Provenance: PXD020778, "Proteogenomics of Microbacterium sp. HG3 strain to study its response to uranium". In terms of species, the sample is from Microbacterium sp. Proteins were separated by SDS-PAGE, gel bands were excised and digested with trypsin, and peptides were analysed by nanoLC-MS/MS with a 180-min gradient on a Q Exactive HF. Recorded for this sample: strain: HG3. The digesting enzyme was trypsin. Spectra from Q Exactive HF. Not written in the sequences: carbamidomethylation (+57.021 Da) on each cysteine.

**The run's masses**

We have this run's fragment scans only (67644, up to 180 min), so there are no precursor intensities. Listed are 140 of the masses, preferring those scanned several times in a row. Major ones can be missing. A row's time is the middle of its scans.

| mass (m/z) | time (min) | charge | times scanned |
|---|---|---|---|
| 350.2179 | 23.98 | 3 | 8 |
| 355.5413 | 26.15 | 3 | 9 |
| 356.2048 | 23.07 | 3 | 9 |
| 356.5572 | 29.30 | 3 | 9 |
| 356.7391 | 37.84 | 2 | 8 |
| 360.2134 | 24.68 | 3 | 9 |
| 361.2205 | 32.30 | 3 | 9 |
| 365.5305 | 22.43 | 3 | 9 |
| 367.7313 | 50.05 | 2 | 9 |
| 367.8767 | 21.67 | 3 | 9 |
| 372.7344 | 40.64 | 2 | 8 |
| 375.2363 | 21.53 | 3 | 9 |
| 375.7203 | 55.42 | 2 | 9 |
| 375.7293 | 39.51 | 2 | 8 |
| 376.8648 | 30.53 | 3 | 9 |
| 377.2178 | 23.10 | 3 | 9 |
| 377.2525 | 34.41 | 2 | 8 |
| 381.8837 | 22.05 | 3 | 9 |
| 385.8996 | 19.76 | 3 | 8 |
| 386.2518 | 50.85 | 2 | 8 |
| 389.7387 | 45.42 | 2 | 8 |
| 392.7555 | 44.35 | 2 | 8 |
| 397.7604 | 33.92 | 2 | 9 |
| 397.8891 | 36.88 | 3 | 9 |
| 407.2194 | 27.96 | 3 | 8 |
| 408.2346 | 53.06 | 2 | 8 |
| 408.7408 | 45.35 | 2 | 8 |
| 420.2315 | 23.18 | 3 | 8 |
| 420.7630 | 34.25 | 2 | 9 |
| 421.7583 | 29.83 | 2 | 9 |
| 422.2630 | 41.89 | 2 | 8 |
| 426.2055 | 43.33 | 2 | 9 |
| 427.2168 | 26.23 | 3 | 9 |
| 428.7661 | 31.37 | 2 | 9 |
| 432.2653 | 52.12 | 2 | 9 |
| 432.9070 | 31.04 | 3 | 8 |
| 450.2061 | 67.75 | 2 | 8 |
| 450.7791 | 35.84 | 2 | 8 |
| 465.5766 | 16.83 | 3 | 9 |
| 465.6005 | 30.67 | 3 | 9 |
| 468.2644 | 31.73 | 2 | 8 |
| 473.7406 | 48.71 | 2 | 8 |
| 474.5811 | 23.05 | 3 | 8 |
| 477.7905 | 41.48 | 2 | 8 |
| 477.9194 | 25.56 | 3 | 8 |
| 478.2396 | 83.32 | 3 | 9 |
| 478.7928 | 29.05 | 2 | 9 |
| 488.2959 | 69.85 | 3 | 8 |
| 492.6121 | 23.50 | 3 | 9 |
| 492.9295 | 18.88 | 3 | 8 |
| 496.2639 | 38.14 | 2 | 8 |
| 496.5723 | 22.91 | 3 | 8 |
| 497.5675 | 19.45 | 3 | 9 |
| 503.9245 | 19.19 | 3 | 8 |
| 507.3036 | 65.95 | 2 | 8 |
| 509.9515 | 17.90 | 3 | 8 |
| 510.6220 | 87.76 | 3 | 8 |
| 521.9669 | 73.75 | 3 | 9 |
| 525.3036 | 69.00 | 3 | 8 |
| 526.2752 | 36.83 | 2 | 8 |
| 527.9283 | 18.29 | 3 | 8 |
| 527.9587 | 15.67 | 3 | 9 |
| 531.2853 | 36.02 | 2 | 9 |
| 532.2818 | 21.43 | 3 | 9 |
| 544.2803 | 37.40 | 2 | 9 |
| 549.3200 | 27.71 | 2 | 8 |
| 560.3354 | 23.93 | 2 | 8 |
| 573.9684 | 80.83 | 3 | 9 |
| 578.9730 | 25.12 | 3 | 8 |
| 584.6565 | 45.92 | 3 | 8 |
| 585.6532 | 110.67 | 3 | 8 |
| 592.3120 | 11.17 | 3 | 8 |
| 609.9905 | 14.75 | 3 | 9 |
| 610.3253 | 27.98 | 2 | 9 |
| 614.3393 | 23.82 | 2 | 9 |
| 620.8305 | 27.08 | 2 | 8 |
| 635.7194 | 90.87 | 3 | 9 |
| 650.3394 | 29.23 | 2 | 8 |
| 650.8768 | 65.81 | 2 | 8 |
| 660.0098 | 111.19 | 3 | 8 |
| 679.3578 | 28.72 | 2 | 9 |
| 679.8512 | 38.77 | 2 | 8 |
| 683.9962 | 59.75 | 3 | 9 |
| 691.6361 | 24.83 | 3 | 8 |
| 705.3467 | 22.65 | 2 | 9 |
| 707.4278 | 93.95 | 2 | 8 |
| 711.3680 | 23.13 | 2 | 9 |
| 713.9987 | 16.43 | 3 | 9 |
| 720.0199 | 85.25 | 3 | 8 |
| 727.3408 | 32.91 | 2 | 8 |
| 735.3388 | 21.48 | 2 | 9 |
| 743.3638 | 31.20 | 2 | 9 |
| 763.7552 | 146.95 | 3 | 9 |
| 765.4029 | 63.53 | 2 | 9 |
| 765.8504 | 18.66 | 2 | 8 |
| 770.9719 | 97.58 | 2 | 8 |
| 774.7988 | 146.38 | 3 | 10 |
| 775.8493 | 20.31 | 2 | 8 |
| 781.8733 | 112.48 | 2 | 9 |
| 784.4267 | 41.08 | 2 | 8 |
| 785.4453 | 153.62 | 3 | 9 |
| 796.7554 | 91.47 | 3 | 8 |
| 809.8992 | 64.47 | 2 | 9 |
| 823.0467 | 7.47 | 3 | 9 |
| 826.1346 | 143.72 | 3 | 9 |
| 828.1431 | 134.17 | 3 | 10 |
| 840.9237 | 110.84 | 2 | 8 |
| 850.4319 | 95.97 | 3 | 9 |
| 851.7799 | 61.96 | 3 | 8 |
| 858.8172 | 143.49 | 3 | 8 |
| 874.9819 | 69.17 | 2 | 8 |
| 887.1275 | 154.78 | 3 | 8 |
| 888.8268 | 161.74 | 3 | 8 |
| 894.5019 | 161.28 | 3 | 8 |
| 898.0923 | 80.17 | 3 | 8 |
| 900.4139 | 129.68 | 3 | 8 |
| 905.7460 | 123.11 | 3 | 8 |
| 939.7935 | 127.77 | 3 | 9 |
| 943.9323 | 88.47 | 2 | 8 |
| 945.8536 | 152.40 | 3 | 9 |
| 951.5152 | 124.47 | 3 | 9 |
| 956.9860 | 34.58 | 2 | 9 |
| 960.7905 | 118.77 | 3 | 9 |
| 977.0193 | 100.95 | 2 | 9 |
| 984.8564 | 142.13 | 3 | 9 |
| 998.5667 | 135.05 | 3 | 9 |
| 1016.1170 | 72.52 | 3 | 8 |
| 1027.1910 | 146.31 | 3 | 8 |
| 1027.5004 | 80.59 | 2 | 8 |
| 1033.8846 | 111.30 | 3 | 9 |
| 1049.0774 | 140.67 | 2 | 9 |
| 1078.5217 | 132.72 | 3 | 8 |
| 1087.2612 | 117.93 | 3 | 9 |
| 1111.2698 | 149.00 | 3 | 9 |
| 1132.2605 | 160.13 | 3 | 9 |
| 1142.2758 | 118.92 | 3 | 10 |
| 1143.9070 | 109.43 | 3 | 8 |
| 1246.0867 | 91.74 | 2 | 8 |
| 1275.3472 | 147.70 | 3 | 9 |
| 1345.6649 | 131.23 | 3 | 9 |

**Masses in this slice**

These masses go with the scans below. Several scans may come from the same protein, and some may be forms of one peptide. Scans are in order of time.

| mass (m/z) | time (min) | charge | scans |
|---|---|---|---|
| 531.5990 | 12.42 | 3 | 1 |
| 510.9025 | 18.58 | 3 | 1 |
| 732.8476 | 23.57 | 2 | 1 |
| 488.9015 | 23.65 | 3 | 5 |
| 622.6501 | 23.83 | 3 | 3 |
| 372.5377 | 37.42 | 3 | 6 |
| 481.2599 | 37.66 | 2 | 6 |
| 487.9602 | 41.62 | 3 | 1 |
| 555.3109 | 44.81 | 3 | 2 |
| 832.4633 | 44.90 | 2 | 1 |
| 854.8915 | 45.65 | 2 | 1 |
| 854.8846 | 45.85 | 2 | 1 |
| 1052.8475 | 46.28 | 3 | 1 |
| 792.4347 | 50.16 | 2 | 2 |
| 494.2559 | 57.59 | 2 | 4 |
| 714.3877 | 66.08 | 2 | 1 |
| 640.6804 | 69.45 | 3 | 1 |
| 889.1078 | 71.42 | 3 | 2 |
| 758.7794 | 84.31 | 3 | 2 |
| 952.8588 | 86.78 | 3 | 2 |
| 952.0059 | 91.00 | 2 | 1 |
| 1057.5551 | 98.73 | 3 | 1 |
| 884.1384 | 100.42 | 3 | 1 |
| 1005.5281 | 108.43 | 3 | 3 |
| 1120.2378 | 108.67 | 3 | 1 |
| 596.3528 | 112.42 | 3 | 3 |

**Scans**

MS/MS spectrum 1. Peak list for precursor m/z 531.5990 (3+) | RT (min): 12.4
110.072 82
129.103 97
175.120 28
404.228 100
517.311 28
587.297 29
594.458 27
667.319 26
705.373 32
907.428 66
Candidate: KTYGHVSDGMIASAR
Reliability: 90%
Protein: Phenylalanine--tRNA ligase beta subunit (pheT, A0AAJ5VDG8, Microbacterium maritypicum)
Peak identities: {"175.12": "y(1)", "404.23": "y(4)", "517.31": "y(5)", "705.37": "y(7)", "907.43": "y(9)", "587.30": "b(5)", "110.07": "imm H"}

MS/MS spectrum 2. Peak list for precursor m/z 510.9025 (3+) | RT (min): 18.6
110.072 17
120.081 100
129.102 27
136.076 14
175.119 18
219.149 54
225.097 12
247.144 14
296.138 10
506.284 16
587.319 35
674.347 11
Candidate: FVSM[+15.9949]M[+15.9949]TQSPESVR
Reliability: 90%
Protein: F0F1 ATP synthase subunit gamma (NMQ05_10725, A0ACD4B256, Microbacterium maritypicum)
Peak identities: {"175.12": "y(1)", "587.32": "y(5)", "674.35": "y(6)", "247.14": "b(2)", "219.15": "a(2)", "120.08": "imm F"}

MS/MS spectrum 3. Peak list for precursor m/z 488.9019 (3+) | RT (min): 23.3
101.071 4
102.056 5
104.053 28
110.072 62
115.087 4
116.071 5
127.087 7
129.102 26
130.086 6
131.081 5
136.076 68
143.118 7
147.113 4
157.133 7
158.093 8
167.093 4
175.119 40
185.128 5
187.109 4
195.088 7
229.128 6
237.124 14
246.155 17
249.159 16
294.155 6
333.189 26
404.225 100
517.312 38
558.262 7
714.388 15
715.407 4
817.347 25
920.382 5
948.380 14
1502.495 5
Relative to scan 1, this peptide measures about 128.09 Da lighter. Shared peaks include that scan's y(1), y(4) and y(5).
Candidate: TYGHVSDGMIASAR
Reliability: 99%
Protein: Phenylalanine--tRNA ligase beta subunit (pheT, A0AAJ5VDG8, Microbacterium maritypicum)
Peak identities: {"175.12": "y(1)", "246.16": "y(2)", "333.19": "y(3)", "404.23": "y(4)", "517.31": "y(5)", "558.26": "b(5)", "817.35": "b(8)", "948.38": "b(9)", "158.09": "y(1)-NH3", "229.13": "y(2)-NH3", "237.12": "a(2)", "157.13": "internal-IA-CO", "167.09": "internal-GH-CO", "185.13": "internal-IA", "187.11": "internal-VS", "195.09": "internal-GH", "294.16": "internal-GHV", "104.05": "imm M", "110.07": "imm H", "136.08": "imm Y"}

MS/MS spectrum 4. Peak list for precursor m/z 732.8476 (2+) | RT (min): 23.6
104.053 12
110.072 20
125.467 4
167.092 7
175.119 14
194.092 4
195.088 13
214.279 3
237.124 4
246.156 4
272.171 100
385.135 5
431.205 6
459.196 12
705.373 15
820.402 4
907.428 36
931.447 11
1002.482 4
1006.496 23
Compared with scan 1, the neutral mass is about 128.09 Da lighter. Shared peaks include that scan's y(1), y(7) and y(9). Shifted by that mass: scan 1's b(5) to 459.20 (b(4) here).
Candidate: TYGHVSDGMIASAR
Reliability: 90%
Protein: Phenylalanine--tRNA ligase beta subunit (pheT, A0AAJ5VDG8, Microbacterium maritypicum)
Peak identities: {"175.12": "y(1)", "246.16": "y(2)", "705.37": "y(7)", "820.40": "y(8)", "907.43": "y(9)", "1006.50": "y(10)", "459.20": "b(4)", "237.12": "a(2)", "431.21": "a(4)", "167.09": "internal-GH-CO", "195.09": "internal-GH", "104.05": "imm M", "110.07": "imm H"}

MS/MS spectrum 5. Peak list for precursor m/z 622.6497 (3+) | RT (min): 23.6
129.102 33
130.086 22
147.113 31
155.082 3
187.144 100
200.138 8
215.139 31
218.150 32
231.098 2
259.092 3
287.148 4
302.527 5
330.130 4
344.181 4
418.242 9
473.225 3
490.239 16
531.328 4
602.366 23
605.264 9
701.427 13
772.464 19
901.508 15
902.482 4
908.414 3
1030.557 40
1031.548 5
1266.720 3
Candidate: FRADDRTLTAAEATEAK
Reliability: 90%
Protein: a variant or close relative of Phenylalanine--tRNA ligase beta subunit (pheT, A0AAJ5VDG8, Microbacterium maritypicum)
Peak identities: {"147.11": "y(1)", "218.15": "y(2)", "490.24": "b(4)", "605.26": "b(5)", "129.10": "y(1)-H2O", "130.09": "y(1)-NH3", "200.14": "y(2)-H2O", "287.15": "b(2)-NH3"}
Probable co-eluting peptide: TIEEAVAIRDK, 2+, precursor 622.85. Ions: b(2) 215.14, b(3) 344.18, y(3) 418.24, b(4) 473.23, y(4) 531.33, y(5) 602.37, y(6) 701.43, y(7) 772.46, y(8) 901.51, y(9) 1030.56

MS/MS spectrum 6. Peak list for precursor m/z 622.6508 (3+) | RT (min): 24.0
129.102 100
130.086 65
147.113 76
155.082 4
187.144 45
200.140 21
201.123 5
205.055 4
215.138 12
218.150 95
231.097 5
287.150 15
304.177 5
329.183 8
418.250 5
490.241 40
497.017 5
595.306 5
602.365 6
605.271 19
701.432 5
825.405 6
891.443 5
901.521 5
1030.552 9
The same precursor as scan 5 and at about the same time. Shared peaks include that scan's b(4), b(5), y(1) and y(2).
Candidate: FRADDRTLTAAEATEAK
Reliability: 90%
Protein: a variant or close relative of Phenylalanine--tRNA ligase beta subunit (pheT, A0AAJ5VDG8, Microbacterium maritypicum)
Peak identities: {"147.11": "y(1)", "218.15": "y(2)", "891.44": "y(9)", "304.18": "b(2)", "490.24": "b(4)", "605.27": "b(5)", "129.10": "y(1)-H2O", "130.09": "y(1)-NH3", "200.14": "y(2)-H2O", "201.12": "y(2)-NH3", "329.18": "y(3)-H2O", "287.15": "b(2)-NH3", "187.14": "internal-TL-CO", "215.14": "internal-TL", "231.10": "internal-TE"}

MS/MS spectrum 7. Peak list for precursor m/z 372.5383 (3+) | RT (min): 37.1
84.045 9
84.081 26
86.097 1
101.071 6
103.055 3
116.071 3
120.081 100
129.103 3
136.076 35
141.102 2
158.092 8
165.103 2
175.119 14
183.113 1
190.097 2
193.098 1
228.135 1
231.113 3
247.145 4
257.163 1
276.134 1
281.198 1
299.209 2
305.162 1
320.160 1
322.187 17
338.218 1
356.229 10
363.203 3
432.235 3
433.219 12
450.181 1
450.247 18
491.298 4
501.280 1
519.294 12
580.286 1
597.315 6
Candidate: KAVGYFQFR
Reliability: 99%
Protein: F0F1 ATP synthase subunit gamma (NMQ05_10725, A0ACD4B256, Microbacterium maritypicum)
Peak identities: {"175.12": "y(1)", "322.19": "y(2)", "450.25": "y(3)", "597.32": "y(4)", "299.21": "b(3)", "356.23": "b(4)", "519.29": "b(5)", "158.09": "y(1)-NH3", "305.16": "y(2)-NH3", "432.24": "y(3)-H2O", "433.22": "y(3)-NH3", "580.29": "y(4)-NH3", "183.11": "b(2)-NH3", "281.20": "b(3)-H2O", "141.10": "b(3)-H2O 2+", "338.22": "b(4)-H2O", "501.28": "b(5)-H2O", "491.30": "a(5)", "228.14": "internal-AVG", "276.13": "internal-FQ", "320.16": "internal-VGY", "84.05": "imm Q-NH3", "84.08": "imm K-NH3", "101.07": "imm Q", "120.08": "imm F", "136.08": "imm Y"}

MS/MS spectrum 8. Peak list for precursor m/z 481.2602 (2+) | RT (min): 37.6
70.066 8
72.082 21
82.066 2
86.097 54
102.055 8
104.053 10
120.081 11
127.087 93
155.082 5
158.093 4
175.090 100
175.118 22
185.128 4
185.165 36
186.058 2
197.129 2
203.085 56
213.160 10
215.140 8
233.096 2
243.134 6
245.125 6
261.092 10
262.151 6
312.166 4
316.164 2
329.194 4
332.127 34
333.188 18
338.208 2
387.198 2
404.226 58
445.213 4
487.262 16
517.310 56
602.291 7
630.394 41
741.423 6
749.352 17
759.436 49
Candidate: AMELIAASR
Reliability: 99%
Protein: F0F1 ATP synthase subunit gamma (NMQ05_10725, A0ACD4B256, Microbacterium maritypicum)
Peak identities: {"175.12": "y(1)", "262.15": "y(2)", "333.19": "y(3)", "404.23": "y(4)", "517.31": "y(5)", "630.39": "y(6)", "759.44": "y(7)", "203.09": "b(2)", "332.13": "b(3)", "445.21": "b(4)", "158.09": "y(1)-NH3", "245.13": "y(2)-NH3", "316.16": "y(3)-NH3", "387.20": "y(4)-NH3", "741.42": "y(7)-H2O", "175.09": "a(2)", "185.13": "internal-IA", "215.14": "internal-EL-CO", "233.10": "internal-ME-CO", "243.13": "internal-EL", "261.09": "internal-ME", "487.26": "internal-MELI", "86.10": "imm L/I", "102.06": "imm E", "104.05": "imm M"}

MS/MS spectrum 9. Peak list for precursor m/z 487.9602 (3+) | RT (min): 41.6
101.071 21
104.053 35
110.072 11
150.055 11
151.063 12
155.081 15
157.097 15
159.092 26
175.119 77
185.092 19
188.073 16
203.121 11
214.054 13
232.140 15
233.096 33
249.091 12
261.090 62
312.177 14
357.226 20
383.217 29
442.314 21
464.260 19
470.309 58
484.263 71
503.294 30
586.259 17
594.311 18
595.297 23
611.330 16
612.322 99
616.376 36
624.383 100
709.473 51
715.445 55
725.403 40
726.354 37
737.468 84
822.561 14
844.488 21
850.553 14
Candidate: RSLIPGLLQTAHR
Reliability: 99%
Protein: Phenylalanine--tRNA ligase beta subunit (pheT, A0AAJ5VDG8, Microbacterium maritypicum)
Peak identities: {"175.12": "y(1)", "312.18": "y(2)", "383.22": "y(3)", "484.26": "y(4)", "612.32": "y(5)", "725.40": "y(6)", "357.23": "b(3)", "470.31": "b(4)", "624.38": "b(6)", "737.47": "b(7)", "850.55": "b(8)", "594.31": "y(5)-H2O", "595.30": "y(5)-NH3", "442.31": "a(4)", "709.47": "a(7)", "822.56": "a(8)", "155.08": "internal-PG", "101.07": "imm Q", "110.07": "imm H"}

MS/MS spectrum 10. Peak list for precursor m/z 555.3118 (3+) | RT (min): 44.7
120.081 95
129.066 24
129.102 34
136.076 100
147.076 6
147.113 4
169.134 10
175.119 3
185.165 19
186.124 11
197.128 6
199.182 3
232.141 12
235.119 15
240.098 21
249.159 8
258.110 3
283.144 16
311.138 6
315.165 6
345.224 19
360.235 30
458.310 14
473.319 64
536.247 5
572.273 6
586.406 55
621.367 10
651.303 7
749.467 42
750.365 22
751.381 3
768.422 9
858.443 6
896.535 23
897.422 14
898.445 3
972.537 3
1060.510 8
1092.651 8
Candidate: EQGKEPVFYLIGRK
Reliability: 99%
Protein: F0F1 ATP synthase subunit gamma (NMQ05_10725, A0ACD4B256, Microbacterium maritypicum)
Peak identities: {"147.11": "y(1)", "360.24": "y(3)", "473.32": "y(4)", "586.41": "y(5)", "749.47": "y(6)", "896.54": "y(7)", "1092.65": "y(9)", "258.11": "b(2)", "572.27": "b(5)", "129.10": "y(1)-H2O", "240.10": "b(2)-H2O", "651.30": "b(6)-H2O", "1060.51": "b(9)-H2O", "169.13": "internal-PV-CO", "186.12": "internal-GK", "197.13": "internal-PV", "283.14": "internal-FY-CO", "311.14": "internal-FY", "315.17": "internal-GKE", "120.08": "imm F", "136.08": "imm Y"}

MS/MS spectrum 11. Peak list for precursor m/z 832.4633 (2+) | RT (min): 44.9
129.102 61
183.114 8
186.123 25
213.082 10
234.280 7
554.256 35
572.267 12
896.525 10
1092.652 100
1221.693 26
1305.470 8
The same neutral mass as scan 10, in a different charge state and at about the same time. The peaks in common include that scan's b(5), y(7) and y(9).
Candidate: EQGKEPVFYLIGRK
Reliability: 60%
Alternatives: another sequence or form, 40%
Protein: F0F1 ATP synthase subunit gamma (NMQ05_10725, A0ACD4B256, Microbacterium maritypicum), if the peptide is right
Peak identities: {"896.53": "y(7)", "1092.65": "y(9)", "1221.69": "y(10)", "572.27": "b(5)", "129.10": "y(1)-H2O", "554.26": "b(5)-H2O", "186.12": "internal-GK"}

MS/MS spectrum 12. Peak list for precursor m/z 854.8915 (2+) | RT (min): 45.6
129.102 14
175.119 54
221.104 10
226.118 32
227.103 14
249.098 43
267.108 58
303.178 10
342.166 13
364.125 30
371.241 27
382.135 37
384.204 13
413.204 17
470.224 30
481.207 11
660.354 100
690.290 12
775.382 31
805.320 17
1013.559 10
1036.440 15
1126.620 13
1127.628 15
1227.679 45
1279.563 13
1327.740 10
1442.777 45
Candidate: [+42.0106]-TTPAGWYDDGSGRQR
Reliability: 99%
Protein: DUF2510 domain-containing protein (NMQ05_06520, A0ACD4B9Q2, Microbacterium maritypicum)
Peak identities: {"175.12": "y(1)", "303.18": "y(2)", "660.35": "y(6)", "775.38": "y(7)", "342.17": "b(3)", "413.20": "b(4)", "470.22": "b(5)", "1036.44": "y(9)-NH3", "227.10": "b(2)-H2O", "226.12": "internal-PAG", "690.29": "internal-PAGWYD"}

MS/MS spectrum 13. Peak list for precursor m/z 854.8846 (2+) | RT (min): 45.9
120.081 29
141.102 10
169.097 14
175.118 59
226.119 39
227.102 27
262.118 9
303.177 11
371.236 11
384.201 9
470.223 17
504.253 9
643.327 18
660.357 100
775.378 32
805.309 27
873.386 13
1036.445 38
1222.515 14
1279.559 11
The same precursor as scan 12 and at about the same time. Shared peaks include scan 12's b(5), y(1), y(2), y(6) and y(7).
Candidate: [+42.0106]-TTPAGWYDDGSGRQR
Reliability: 90%
Protein: DUF2510 domain-containing protein (NMQ05_06520, A0ACD4B9Q2, Microbacterium maritypicum)
Peak identities: {"175.12": "y(1)", "303.18": "y(2)", "660.36": "y(6)", "775.38": "y(7)", "470.22": "b(5)", "643.33": "y(6)-NH3", "873.39": "y(8)-NH3", "1036.45": "y(9)-NH3", "1222.52": "y(10)-NH3", "227.10": "b(2)-H2O", "141.10": "internal-PA-CO", "169.10": "internal-PA", "226.12": "internal-PAG"}

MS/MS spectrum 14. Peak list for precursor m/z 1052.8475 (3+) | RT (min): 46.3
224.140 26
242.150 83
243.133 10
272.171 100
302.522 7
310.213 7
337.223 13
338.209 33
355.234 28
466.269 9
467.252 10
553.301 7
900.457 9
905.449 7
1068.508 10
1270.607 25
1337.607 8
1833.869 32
Candidate: QIIESLDSAIGDDHRVHTTYAQTGSQTGR
Reliability: 60%
Alternatives: another sequence or form, 40%
Peak identities: {"905.45": "y(9)", "1068.51": "y(10)", "1270.61": "y(12)", "900.46": "y(16) 2+", "242.15": "b(2)", "355.23": "b(3)", "224.14": "b(2)-H2O", "337.22": "b(3)-H2O", "338.21": "b(3)-NH3", "466.27": "b(4)-H2O", "467.25": "b(4)-NH3", "553.30": "b(5)-H2O", "243.13": "internal-IE"}

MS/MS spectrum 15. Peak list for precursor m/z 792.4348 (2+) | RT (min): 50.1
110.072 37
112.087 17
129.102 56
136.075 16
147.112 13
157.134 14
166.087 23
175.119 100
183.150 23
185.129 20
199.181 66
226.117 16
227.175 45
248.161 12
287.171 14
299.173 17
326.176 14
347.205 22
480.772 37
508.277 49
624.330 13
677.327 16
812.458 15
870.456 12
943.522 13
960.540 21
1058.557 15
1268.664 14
Candidate: LANPLDGQAPYLRR
Reliability: 90%
Protein: Phenylalanine--tRNA ligase beta subunit (pheT, A0AAJ5VDG8, Microbacterium maritypicum)
Peak identities: {"175.12": "y(1)", "960.54": "y(8)", "480.77": "y(8) 2+", "185.13": "b(2)", "299.17": "b(3)", "624.33": "b(6)", "943.52": "y(8)-NH3", "1268.66": "y(11)-NH3", "157.13": "a(2)", "112.09": "imm R-NH3", "136.08": "imm Y"}

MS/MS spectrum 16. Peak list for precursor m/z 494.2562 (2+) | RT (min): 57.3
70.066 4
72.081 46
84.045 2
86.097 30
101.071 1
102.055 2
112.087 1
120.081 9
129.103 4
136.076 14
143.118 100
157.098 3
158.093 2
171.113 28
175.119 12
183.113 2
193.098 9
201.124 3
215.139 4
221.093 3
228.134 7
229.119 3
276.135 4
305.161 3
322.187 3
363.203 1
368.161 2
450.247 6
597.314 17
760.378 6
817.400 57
Against scan 7, this peptide measures about 128.10 Da lighter. Shared peaks include scan 7's y(1), y(2), y(3) and y(4). Shifted by that mass: scan 7's b(3) to 171.11 (b(2) here), b(4) to 228.13 (b(3) here).
Candidate: AVGYFQFR
Reliability: 99%
Protein: F0F1 ATP synthase subunit gamma (NMQ05_10725, A0ACD4B256, Microbacterium maritypicum)
Peak identities: {"175.12": "y(1)", "322.19": "y(2)", "450.25": "y(3)", "597.31": "y(4)", "760.38": "y(5)", "817.40": "y(6)", "171.11": "b(2)", "228.13": "b(3)", "158.09": "y(1)-NH3", "305.16": "y(2)-NH3", "143.12": "a(2)", "129.10": "internal-VG-CO", "157.10": "internal-VG", "193.10": "internal-GY-CO", "221.09": "internal-GY", "276.14": "internal-FQ", "368.16": "internal-GYF", "72.08": "imm V", "84.05": "imm Q-NH3", "101.07": "imm Q", "112.09": "imm R-NH3", "120.08": "imm F", "136.08": "imm Y"}

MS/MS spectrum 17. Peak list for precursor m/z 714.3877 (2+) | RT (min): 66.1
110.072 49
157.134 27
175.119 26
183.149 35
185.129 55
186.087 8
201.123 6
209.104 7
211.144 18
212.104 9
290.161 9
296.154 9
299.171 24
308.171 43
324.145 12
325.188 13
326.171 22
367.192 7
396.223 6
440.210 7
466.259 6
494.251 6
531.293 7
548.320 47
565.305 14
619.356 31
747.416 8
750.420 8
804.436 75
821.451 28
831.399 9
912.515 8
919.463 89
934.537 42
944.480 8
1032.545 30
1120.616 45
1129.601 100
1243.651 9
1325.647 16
Against scan 15, this peptide measures about 156.09 Da lighter. The peaks in common include that scan's b(2), b(3) and y(1). Shifted by that mass: that scan's y(8) to 804.44 (y(7) here).
Candidate: LANPLDGQAPYLR
Reliability: 99%
Protein: Phenylalanine--tRNA ligase beta subunit (pheT, A0AAJ5VDG8, Microbacterium maritypicum)
Peak identities: {"175.12": "y(1)", "548.32": "y(4)", "619.36": "y(5)", "747.42": "y(6)", "804.44": "y(7)", "919.46": "y(8)", "1032.55": "y(9)", "1129.60": "y(10)", "565.31": "y(10) 2+", "1243.65": "y(11)", "185.13": "b(2)", "299.17": "b(3)", "396.22": "b(4)", "531.29": "y(4)-NH3", "157.13": "a(2)", "183.15": "internal-PL-CO", "186.09": "internal-AN", "211.14": "internal-PL", "212.10": "internal-NP", "325.19": "internal-NPL", "326.17": "internal-PLD"}
Probable co-eluting peptide: VAHWLAAYELVR, 2+, precursor 714.39. Ions: b(3) 308.17, b(4) 494.25, y(6) 750.42, y(7) 821.45, y(8) 934.54, y(9) 1120.62

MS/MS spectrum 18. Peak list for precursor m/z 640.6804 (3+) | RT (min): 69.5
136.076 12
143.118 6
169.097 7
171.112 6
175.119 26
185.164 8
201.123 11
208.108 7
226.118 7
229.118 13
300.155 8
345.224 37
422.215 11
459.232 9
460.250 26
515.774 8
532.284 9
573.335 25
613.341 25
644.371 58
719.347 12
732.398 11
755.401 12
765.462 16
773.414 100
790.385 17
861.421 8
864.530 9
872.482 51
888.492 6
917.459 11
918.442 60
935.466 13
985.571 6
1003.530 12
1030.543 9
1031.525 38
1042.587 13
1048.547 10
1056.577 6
Candidate: QPGRPAEAAGLVEALDAVR
Reliability: 99%
Protein: Phenylalanine--tRNA ligase beta subunit (pheT, A0AAJ5VDG8, Microbacterium maritypicum)
Peak identities: {"175.12": "y(1)", "345.22": "y(3)", "460.25": "y(4)", "573.34": "y(5)", "644.37": "y(6)", "773.41": "y(7)", "872.48": "y(8)", "985.57": "y(9)", "1042.59": "y(10)", "226.12": "b(2)", "935.47": "b(10)", "1048.55": "b(11)", "755.40": "y(7)-H2O", "732.40": "y(15)-H2O 2+", "208.11": "b(2)-H2O", "422.22": "b(4)-NH3", "719.35": "b(7)-NH3", "790.39": "b(8)-NH3", "861.42": "b(9)-NH3", "917.46": "b(10)-H2O", "918.44": "b(10)-NH3", "459.23": "b(10)-H2O 2+", "1030.54": "b(11)-H2O", "1031.53": "b(11)-NH3", "515.77": "b(11)-H2O 2+", "169.10": "internal-PA", "201.12": "internal-VE-CO", "229.12": "internal-VE", "300.16": "internal-VEA"}
Probable co-eluting peptide: IGRLPIDVPAGVTVSVNGR, 3+, precursor 640.71. Ions: b(2) 171.11, y(5) 532.28, b(7) 765.46, b(8) 864.53, y(9) 888.49, y(11) 1056.58

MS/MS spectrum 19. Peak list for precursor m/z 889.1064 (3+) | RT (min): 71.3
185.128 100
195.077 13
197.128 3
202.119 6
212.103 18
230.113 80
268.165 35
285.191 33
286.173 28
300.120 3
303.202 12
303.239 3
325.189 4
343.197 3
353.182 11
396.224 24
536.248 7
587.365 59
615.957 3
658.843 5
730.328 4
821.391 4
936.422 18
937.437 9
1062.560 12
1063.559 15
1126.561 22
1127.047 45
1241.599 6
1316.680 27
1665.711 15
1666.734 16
Candidate: AITQPDSVHWVDGSRAENDWLLR
Reliability: 30%
Alternatives: ALTQPDSVHWVDGSRAENDWLLR, 30%; another sequence or form, 40%
The I/L forms fit the peaks equally well.
Peak identities under the best match: {"587.37": "y(4)", "1316.68": "y(11)", "658.84": "y(11) 2+", "1126.56": "y(19) 2+", "185.13": "b(2)", "286.17": "b(3)", "268.17": "b(3)-H2O", "396.22": "b(4)-H2O", "202.12": "internal-TQ-CO", "212.10": "internal-TQ-H2O", "230.11": "internal-TQ", "300.12": "internal-PDS", "325.19": "internal-ITQ-H2O", "343.20": "internal-ITQ", "536.25": "internal-PDSVH"}

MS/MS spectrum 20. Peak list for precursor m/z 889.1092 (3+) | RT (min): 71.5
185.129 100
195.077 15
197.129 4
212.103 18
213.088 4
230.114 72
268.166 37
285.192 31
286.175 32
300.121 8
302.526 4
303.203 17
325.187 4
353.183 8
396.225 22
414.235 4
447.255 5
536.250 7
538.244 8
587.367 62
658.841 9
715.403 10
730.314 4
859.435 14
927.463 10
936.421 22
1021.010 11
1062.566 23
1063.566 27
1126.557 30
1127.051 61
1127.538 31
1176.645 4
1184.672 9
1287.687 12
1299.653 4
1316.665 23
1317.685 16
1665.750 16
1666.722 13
Candidate: AITQPDSVHWVDGSRAENDWLLR
Reliability: 45%
Alternatives: ALTQPDSVHWVDGSRAENDWLLR, 45%
The I/L forms fit the peaks equally well.
Peak identities under the best match: {"587.37": "y(4)", "1316.67": "y(11)", "658.84": "y(11) 2+", "927.46": "y(15) 2+", "1126.56": "y(19) 2+", "185.13": "b(2)", "286.18": "b(3)", "414.24": "b(4)", "1299.65": "y(11)-NH3", "268.17": "b(3)-H2O", "396.23": "b(4)-H2O", "212.10": "internal-TQ-H2O", "213.09": "internal-PD", "230.11": "internal-TQ", "300.12": "internal-PDS", "536.25": "internal-PDSVH", "538.24": "internal-HWVD", "1127.05": "y(19) 2+ isotope"}

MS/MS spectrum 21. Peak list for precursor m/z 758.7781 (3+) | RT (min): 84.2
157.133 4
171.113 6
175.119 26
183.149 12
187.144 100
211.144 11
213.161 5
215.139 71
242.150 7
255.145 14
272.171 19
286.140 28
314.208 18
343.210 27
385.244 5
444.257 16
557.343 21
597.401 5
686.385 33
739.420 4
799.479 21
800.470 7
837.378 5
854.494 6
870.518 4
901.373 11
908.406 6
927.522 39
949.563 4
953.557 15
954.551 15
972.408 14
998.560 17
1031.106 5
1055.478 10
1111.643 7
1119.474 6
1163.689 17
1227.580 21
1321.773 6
Candidate: TIVAANAGRVPIIAGAIELTAPR
Reliability: 99%
Protein: Dihydrodipicolinate synthase family protein (MLI01_02780, A0A4Y4B659, Microbacterium maritypicum)
Peak identities: {"175.12": "y(1)", "272.17": "y(2)", "343.21": "y(3)", "444.26": "y(4)", "557.34": "y(5)", "686.39": "y(6)", "799.48": "y(7)", "870.52": "y(8)", "927.52": "y(9)", "998.56": "y(10)", "1111.64": "y(11)", "1321.77": "y(13)", "215.14": "b(2)", "314.21": "b(3)", "385.24": "b(4)", "854.49": "b(9)", "953.56": "b(10)", "1163.69": "b(12)", "255.15": "y(2)-NH3", "187.14": "a(2)", "171.11": "internal-VA", "183.15": "internal-PI-CO", "211.14": "internal-PI", "213.16": "internal-IV", "242.15": "internal-VAA"}

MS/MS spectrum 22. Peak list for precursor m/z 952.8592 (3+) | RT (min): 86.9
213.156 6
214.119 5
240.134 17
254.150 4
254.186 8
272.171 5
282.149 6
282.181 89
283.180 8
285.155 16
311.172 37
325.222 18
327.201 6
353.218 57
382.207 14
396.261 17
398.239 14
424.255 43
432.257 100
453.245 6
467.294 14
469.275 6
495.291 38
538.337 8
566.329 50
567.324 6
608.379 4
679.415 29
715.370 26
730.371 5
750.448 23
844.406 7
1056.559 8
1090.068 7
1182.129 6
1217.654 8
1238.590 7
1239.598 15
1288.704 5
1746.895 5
Candidate: PAIAAAALALQGEAPGRIELVEPADGTVR
Reliability: 90%
Peak identities: {"432.26": "y(4)", "715.37": "y(7)", "844.41": "y(8)", "1056.56": "y(10)", "282.18": "b(3)", "353.22": "b(4)", "424.26": "b(5)", "495.29": "b(6)", "566.33": "b(7)", "679.42": "b(8)", "750.45": "b(9)", "254.19": "a(3)", "325.22": "a(4)", "396.26": "a(5)", "467.29": "a(6)", "538.34": "a(7)", "214.12": "internal-AAA", "285.16": "internal-AAAA", "327.20": "internal-AIAA"}

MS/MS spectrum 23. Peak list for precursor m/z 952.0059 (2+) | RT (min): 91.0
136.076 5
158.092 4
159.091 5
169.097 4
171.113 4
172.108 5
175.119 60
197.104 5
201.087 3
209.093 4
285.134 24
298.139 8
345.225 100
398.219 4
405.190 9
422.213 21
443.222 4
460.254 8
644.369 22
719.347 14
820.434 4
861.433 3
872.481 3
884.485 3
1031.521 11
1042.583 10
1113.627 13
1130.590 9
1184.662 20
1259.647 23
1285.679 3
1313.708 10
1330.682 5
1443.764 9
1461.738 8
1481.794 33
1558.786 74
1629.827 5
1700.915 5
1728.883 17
Compared with scan 18, the neutral mass is about 17.02 Da lighter. Shared peaks include scan 18's y(1), y(3), y(4), y(6), y(8) and y(10). Shifted by that mass: scan 18's b(2) to 209.09, b(11) to 1031.52.
Candidate: [-17.0265]-QPGRPAEAAGLVEALDAVR
Reliability: 99%
Protein: Phenylalanine--tRNA ligase beta subunit (pheT, A0AAJ5VDG8, Microbacterium maritypicum)
Peak identities: {"175.12": "y(1)", "345.23": "y(3)", "460.25": "y(4)", "644.37": "y(6)", "872.48": "y(8)", "1042.58": "y(10)", "1113.63": "y(11)", "1184.66": "y(12)", "1313.71": "y(13)", "1481.79": "y(15)", "209.09": "b(2)", "422.21": "b(4)", "719.35": "b(7)", "861.43": "b(9)", "1031.52": "b(11)", "1130.59": "b(12)", "1259.65": "b(13)", "1330.68": "b(14)", "1443.76": "b(15)", "1558.79": "b(16)", "1629.83": "b(17)", "1728.88": "b(18)", "158.09": "y(1)-NH3", "443.22": "y(4)-NH3", "405.19": "b(4)-NH3", "169.10": "internal-PA", "171.11": "internal-GL", "201.09": "internal-AE", "298.14": "internal-PAE"}

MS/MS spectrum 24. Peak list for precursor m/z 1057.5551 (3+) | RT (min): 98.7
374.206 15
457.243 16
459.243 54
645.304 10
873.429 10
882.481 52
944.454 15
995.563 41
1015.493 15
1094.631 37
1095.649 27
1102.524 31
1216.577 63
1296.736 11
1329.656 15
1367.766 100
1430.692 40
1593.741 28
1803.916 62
Candidate: RLVDAGAQAIVTTAPLYTLNSAAEVADHFR
Reliability: 99%
Protein: Dihydrodipicolinate synthase family protein (MLI01_02780, A0A4Y4B659, Microbacterium maritypicum)
Peak identities: {"459.24": "y(3)", "645.30": "y(5)", "873.43": "y(7)", "944.45": "y(8)", "1015.49": "y(9)", "1102.52": "y(10)", "1216.58": "y(11)", "1329.66": "y(12)", "1430.69": "y(13)", "1593.74": "y(14)", "1803.92": "y(16)", "882.48": "b(9)", "995.56": "b(10)", "1094.63": "b(11)", "1296.74": "b(13)", "1367.77": "b(14)", "374.21": "internal-PLY"}

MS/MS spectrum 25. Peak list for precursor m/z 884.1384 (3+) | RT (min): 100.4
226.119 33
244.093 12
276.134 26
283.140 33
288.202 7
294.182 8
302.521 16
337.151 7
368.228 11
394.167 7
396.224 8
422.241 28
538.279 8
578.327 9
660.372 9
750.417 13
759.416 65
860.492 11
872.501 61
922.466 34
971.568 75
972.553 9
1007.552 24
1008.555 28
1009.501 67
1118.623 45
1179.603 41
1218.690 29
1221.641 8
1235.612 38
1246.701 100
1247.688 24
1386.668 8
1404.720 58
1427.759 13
Candidate: INRLFDIVFQPQGLSGDATGVGAFK
Reliability: 99%
Protein: Dihydrodipicolinate synthase family protein (MLI01_02780, A0A4Y4B659, Microbacterium maritypicum)
Peak identities: {"294.18": "y(2)", "422.24": "y(4)", "578.33": "y(6)", "750.42": "y(8)", "922.47": "y(10)", "1009.50": "y(11)", "1179.60": "y(13)", "1404.72": "y(15)", "759.42": "b(6)", "872.50": "b(7)", "971.57": "b(8)", "1246.70": "b(10)", "226.12": "internal-QP", "244.09": "internal-GDA", "276.13": "internal-FQ", "283.14": "internal-PQG", "396.22": "internal-PQGL"}

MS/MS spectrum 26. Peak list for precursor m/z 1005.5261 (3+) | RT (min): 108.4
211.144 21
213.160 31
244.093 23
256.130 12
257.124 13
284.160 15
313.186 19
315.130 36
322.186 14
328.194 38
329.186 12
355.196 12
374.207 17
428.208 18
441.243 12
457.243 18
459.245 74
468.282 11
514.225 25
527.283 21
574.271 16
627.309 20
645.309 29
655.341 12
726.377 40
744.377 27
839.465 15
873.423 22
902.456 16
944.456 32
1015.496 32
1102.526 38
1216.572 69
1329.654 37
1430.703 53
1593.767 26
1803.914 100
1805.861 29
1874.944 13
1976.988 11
Compared with scan 24, this peptide measures about 156.09 Da lighter. Recurring here: scan 24's y(8), y(9), y(10), y(11), y(12), y(13), y(14) and y(16). Moved by the same mass: that scan's b(9) to 726.38 (b(8) here), b(10) to 839.47 (b(9) here).
Candidate: LVDAGAQAIVTTAPLYTLNSAAEVADHFR
Reliability: 99%
Protein: Dihydrodipicolinate synthase family protein (MLI01_02780, A0A4Y4B659, Microbacterium maritypicum)
Peak identities: {"322.19": "y(2)", "459.25": "y(3)", "574.27": "y(4)", "645.31": "y(5)", "744.38": "y(6)", "873.42": "y(7)", "944.46": "y(8)", "1015.50": "y(9)", "1102.53": "y(10)", "1216.57": "y(11)", "1329.65": "y(12)", "1430.70": "y(13)", "1593.77": "y(14)", "1803.91": "y(16)", "902.46": "y(16) 2+", "1874.94": "y(17)", "213.16": "b(2)", "527.28": "b(6)", "655.34": "b(7)", "726.38": "b(8)", "839.47": "b(9)", "428.21": "y(7)-H2O 2+", "211.14": "internal-PL", "244.09": "internal-DAG", "257.12": "internal-GAQ", "313.19": "internal-QAI", "315.13": "internal-DAGA", "374.21": "internal-PLY"}

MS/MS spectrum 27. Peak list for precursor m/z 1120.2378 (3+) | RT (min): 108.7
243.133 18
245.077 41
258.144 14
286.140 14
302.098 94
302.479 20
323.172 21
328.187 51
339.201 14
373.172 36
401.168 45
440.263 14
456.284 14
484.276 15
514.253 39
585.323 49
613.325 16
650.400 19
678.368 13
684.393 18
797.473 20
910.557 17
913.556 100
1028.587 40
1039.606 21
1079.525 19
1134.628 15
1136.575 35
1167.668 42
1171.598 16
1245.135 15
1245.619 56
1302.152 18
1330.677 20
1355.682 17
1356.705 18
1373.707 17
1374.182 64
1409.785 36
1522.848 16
Candidate: LVDEGVSGLFALGSTGETAYFTDDQRVELLR
Reliability: 90%
Protein: Dihydrodipicolinate synthase family protein (MLI01_02780, A0A4Y4B659, Microbacterium maritypicum)
Peak identities: {"913.56": "y(7)", "1028.59": "y(8)", "1079.53": "y(19) 2+", "1171.60": "y(21) 2+", "1245.14": "y(22) 2+", "1373.71": "y(25) 2+", "328.19": "b(3)", "514.25": "b(5)", "613.33": "b(6)", "585.32": "a(6)", "258.14": "internal-SGL", "286.14": "internal-EGV", "302.10": "internal-DEG", "373.17": "internal-EGVS", "401.17": "internal-VDEG"}

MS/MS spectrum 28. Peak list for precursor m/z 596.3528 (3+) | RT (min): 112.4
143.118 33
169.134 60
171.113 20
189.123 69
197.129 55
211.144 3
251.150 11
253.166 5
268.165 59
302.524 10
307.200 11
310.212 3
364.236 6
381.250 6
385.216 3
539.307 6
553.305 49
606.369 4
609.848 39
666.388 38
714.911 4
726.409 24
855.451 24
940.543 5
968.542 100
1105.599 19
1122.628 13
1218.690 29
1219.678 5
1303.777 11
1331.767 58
Candidate: IRDILDELHLLPVAVA
Reliability: 99%
Protein: Dihydrodipicolinate synthase family protein (MLI01_02780, A0A4Y4B659, Microbacterium maritypicum)
Peak identities: {"189.12": "y(2)", "385.22": "b(3)", "726.41": "b(6)", "855.45": "b(7)", "968.54": "b(8)", "1105.60": "b(9)", "553.31": "b(9) 2+", "1218.69": "b(10)", "609.85": "b(10) 2+", "1331.77": "b(11)", "666.39": "b(11) 2+", "714.91": "b(12) 2+", "171.11": "y(2)-H2O", "253.17": "b(2)-NH3", "940.54": "a(8)", "1303.78": "a(11)", "169.13": "internal-PV-CO", "197.13": "internal-PV", "211.14": "internal-LP", "251.15": "internal-LH", "268.17": "internal-PVA", "310.21": "internal-LPV", "364.24": "internal-LHL", "381.25": "internal-LPVA"}

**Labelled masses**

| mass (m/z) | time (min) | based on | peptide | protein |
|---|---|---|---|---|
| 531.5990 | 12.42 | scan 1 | KTYGHVSDGMIASAR | pheT |
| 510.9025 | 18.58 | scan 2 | FVSM[+15.9949]M[+15.9949]TQSPESVR | F0F1 ATP synthase subunit gamma (A0ACD4B256) |
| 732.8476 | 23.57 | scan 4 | TYGHVSDGMIASAR | pheT |
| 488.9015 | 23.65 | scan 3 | TYGHVSDGMIASAR | pheT |
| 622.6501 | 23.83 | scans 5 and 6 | FRADDRTLTAAEATEAK | a variant or close relative of pheT |
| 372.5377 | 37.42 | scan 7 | KAVGYFQFR | F0F1 ATP synthase subunit gamma (A0ACD4B256) |
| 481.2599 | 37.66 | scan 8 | AMELIAASR | F0F1 ATP synthase subunit gamma (A0ACD4B256) |
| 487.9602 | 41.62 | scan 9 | RSLIPGLLQTAHR | pheT |
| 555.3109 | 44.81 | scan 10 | EQGKEPVFYLIGRK | F0F1 ATP synthase subunit gamma (A0ACD4B256) |
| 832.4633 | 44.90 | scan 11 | EQGKEPVFYLIGRK (uncertain) | F0F1 ATP synthase subunit gamma (A0ACD4B256), if the peptide is right |
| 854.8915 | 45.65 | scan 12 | [+42.0106]-TTPAGWYDDGSGRQR | DUF2510 domain-containing protein (A0ACD4B9Q2) |
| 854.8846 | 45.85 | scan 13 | [+42.0106]-TTPAGWYDDGSGRQR | DUF2510 domain-containing protein (A0ACD4B9Q2) |
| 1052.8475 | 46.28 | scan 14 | QIIESLDSAIGDDHRVHTTYAQTGSQTGR (uncertain) | - |
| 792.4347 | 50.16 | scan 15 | LANPLDGQAPYLRR | pheT |
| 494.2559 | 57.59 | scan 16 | AVGYFQFR | F0F1 ATP synthase subunit gamma (A0ACD4B256) |
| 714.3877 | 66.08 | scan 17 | LANPLDGQAPYLR | pheT |
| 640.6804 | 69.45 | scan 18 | QPGRPAEAAGLVEALDAVR | pheT |
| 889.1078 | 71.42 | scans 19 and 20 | AITQPDSVHWVDGSRAENDWLLR (I or L uncertain) | - |
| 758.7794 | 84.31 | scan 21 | TIVAANAGRVPIIAGAIELTAPR | Dihydrodipicolinate synthase family protein (A0A4Y4B659) |
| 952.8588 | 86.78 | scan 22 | PAIAAAALALQGEAPGRIELVEPADGTVR | - |
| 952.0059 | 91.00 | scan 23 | [-17.0265]-QPGRPAEAAGLVEALDAVR | pheT |
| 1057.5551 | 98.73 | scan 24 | RLVDAGAQAIVTTAPLYTLNSAAEVADHFR | Dihydrodipicolinate synthase family protein (A0A4Y4B659) |
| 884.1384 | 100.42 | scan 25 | INRLFDIVFQPQGLSGDATGVGAFK | Dihydrodipicolinate synthase family protein (A0A4Y4B659) |
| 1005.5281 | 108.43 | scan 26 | LVDAGAQAIVTTAPLYTLNSAAEVADHFR | Dihydrodipicolinate synthase family protein (A0A4Y4B659) |
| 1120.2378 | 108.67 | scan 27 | LVDEGVSGLFALGSTGETAYFTDDQRVELLR | Dihydrodipicolinate synthase family protein (A0A4Y4B659) |
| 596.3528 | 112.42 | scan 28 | IRDILDELHLLPVAVA | Dihydrodipicolinate synthase family protein (A0A4Y4B659) |

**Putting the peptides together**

- Scans 1, 3, 4, 5, 6, 9, 15, 17, 18 and 23: 7 peptides of Phenylalanine--tRNA ligase beta subunit (pheT, A0AAJ5VDG8, Microbacterium maritypicum) or of its close relatives.
- Scans 2, 7, 8, 10 and 16: 5 peptides of F0F1 ATP synthase subunit gamma (NMQ05_10725, A0ACD4B256, Microbacterium maritypicum). These scans cover residues 24-32, 109-130 and 180-192 of its 298 residues. Scan 11 may belong here too.
- Scans 21, 24, 25, 26, 27 and 28: 6 peptides of Dihydrodipicolinate synthase family protein (MLI01_02780, A0A4Y4B659, Microbacterium maritypicum). These scans cover residues 39-92, 99-128, 247-271 and 300-315 of its 315 residues.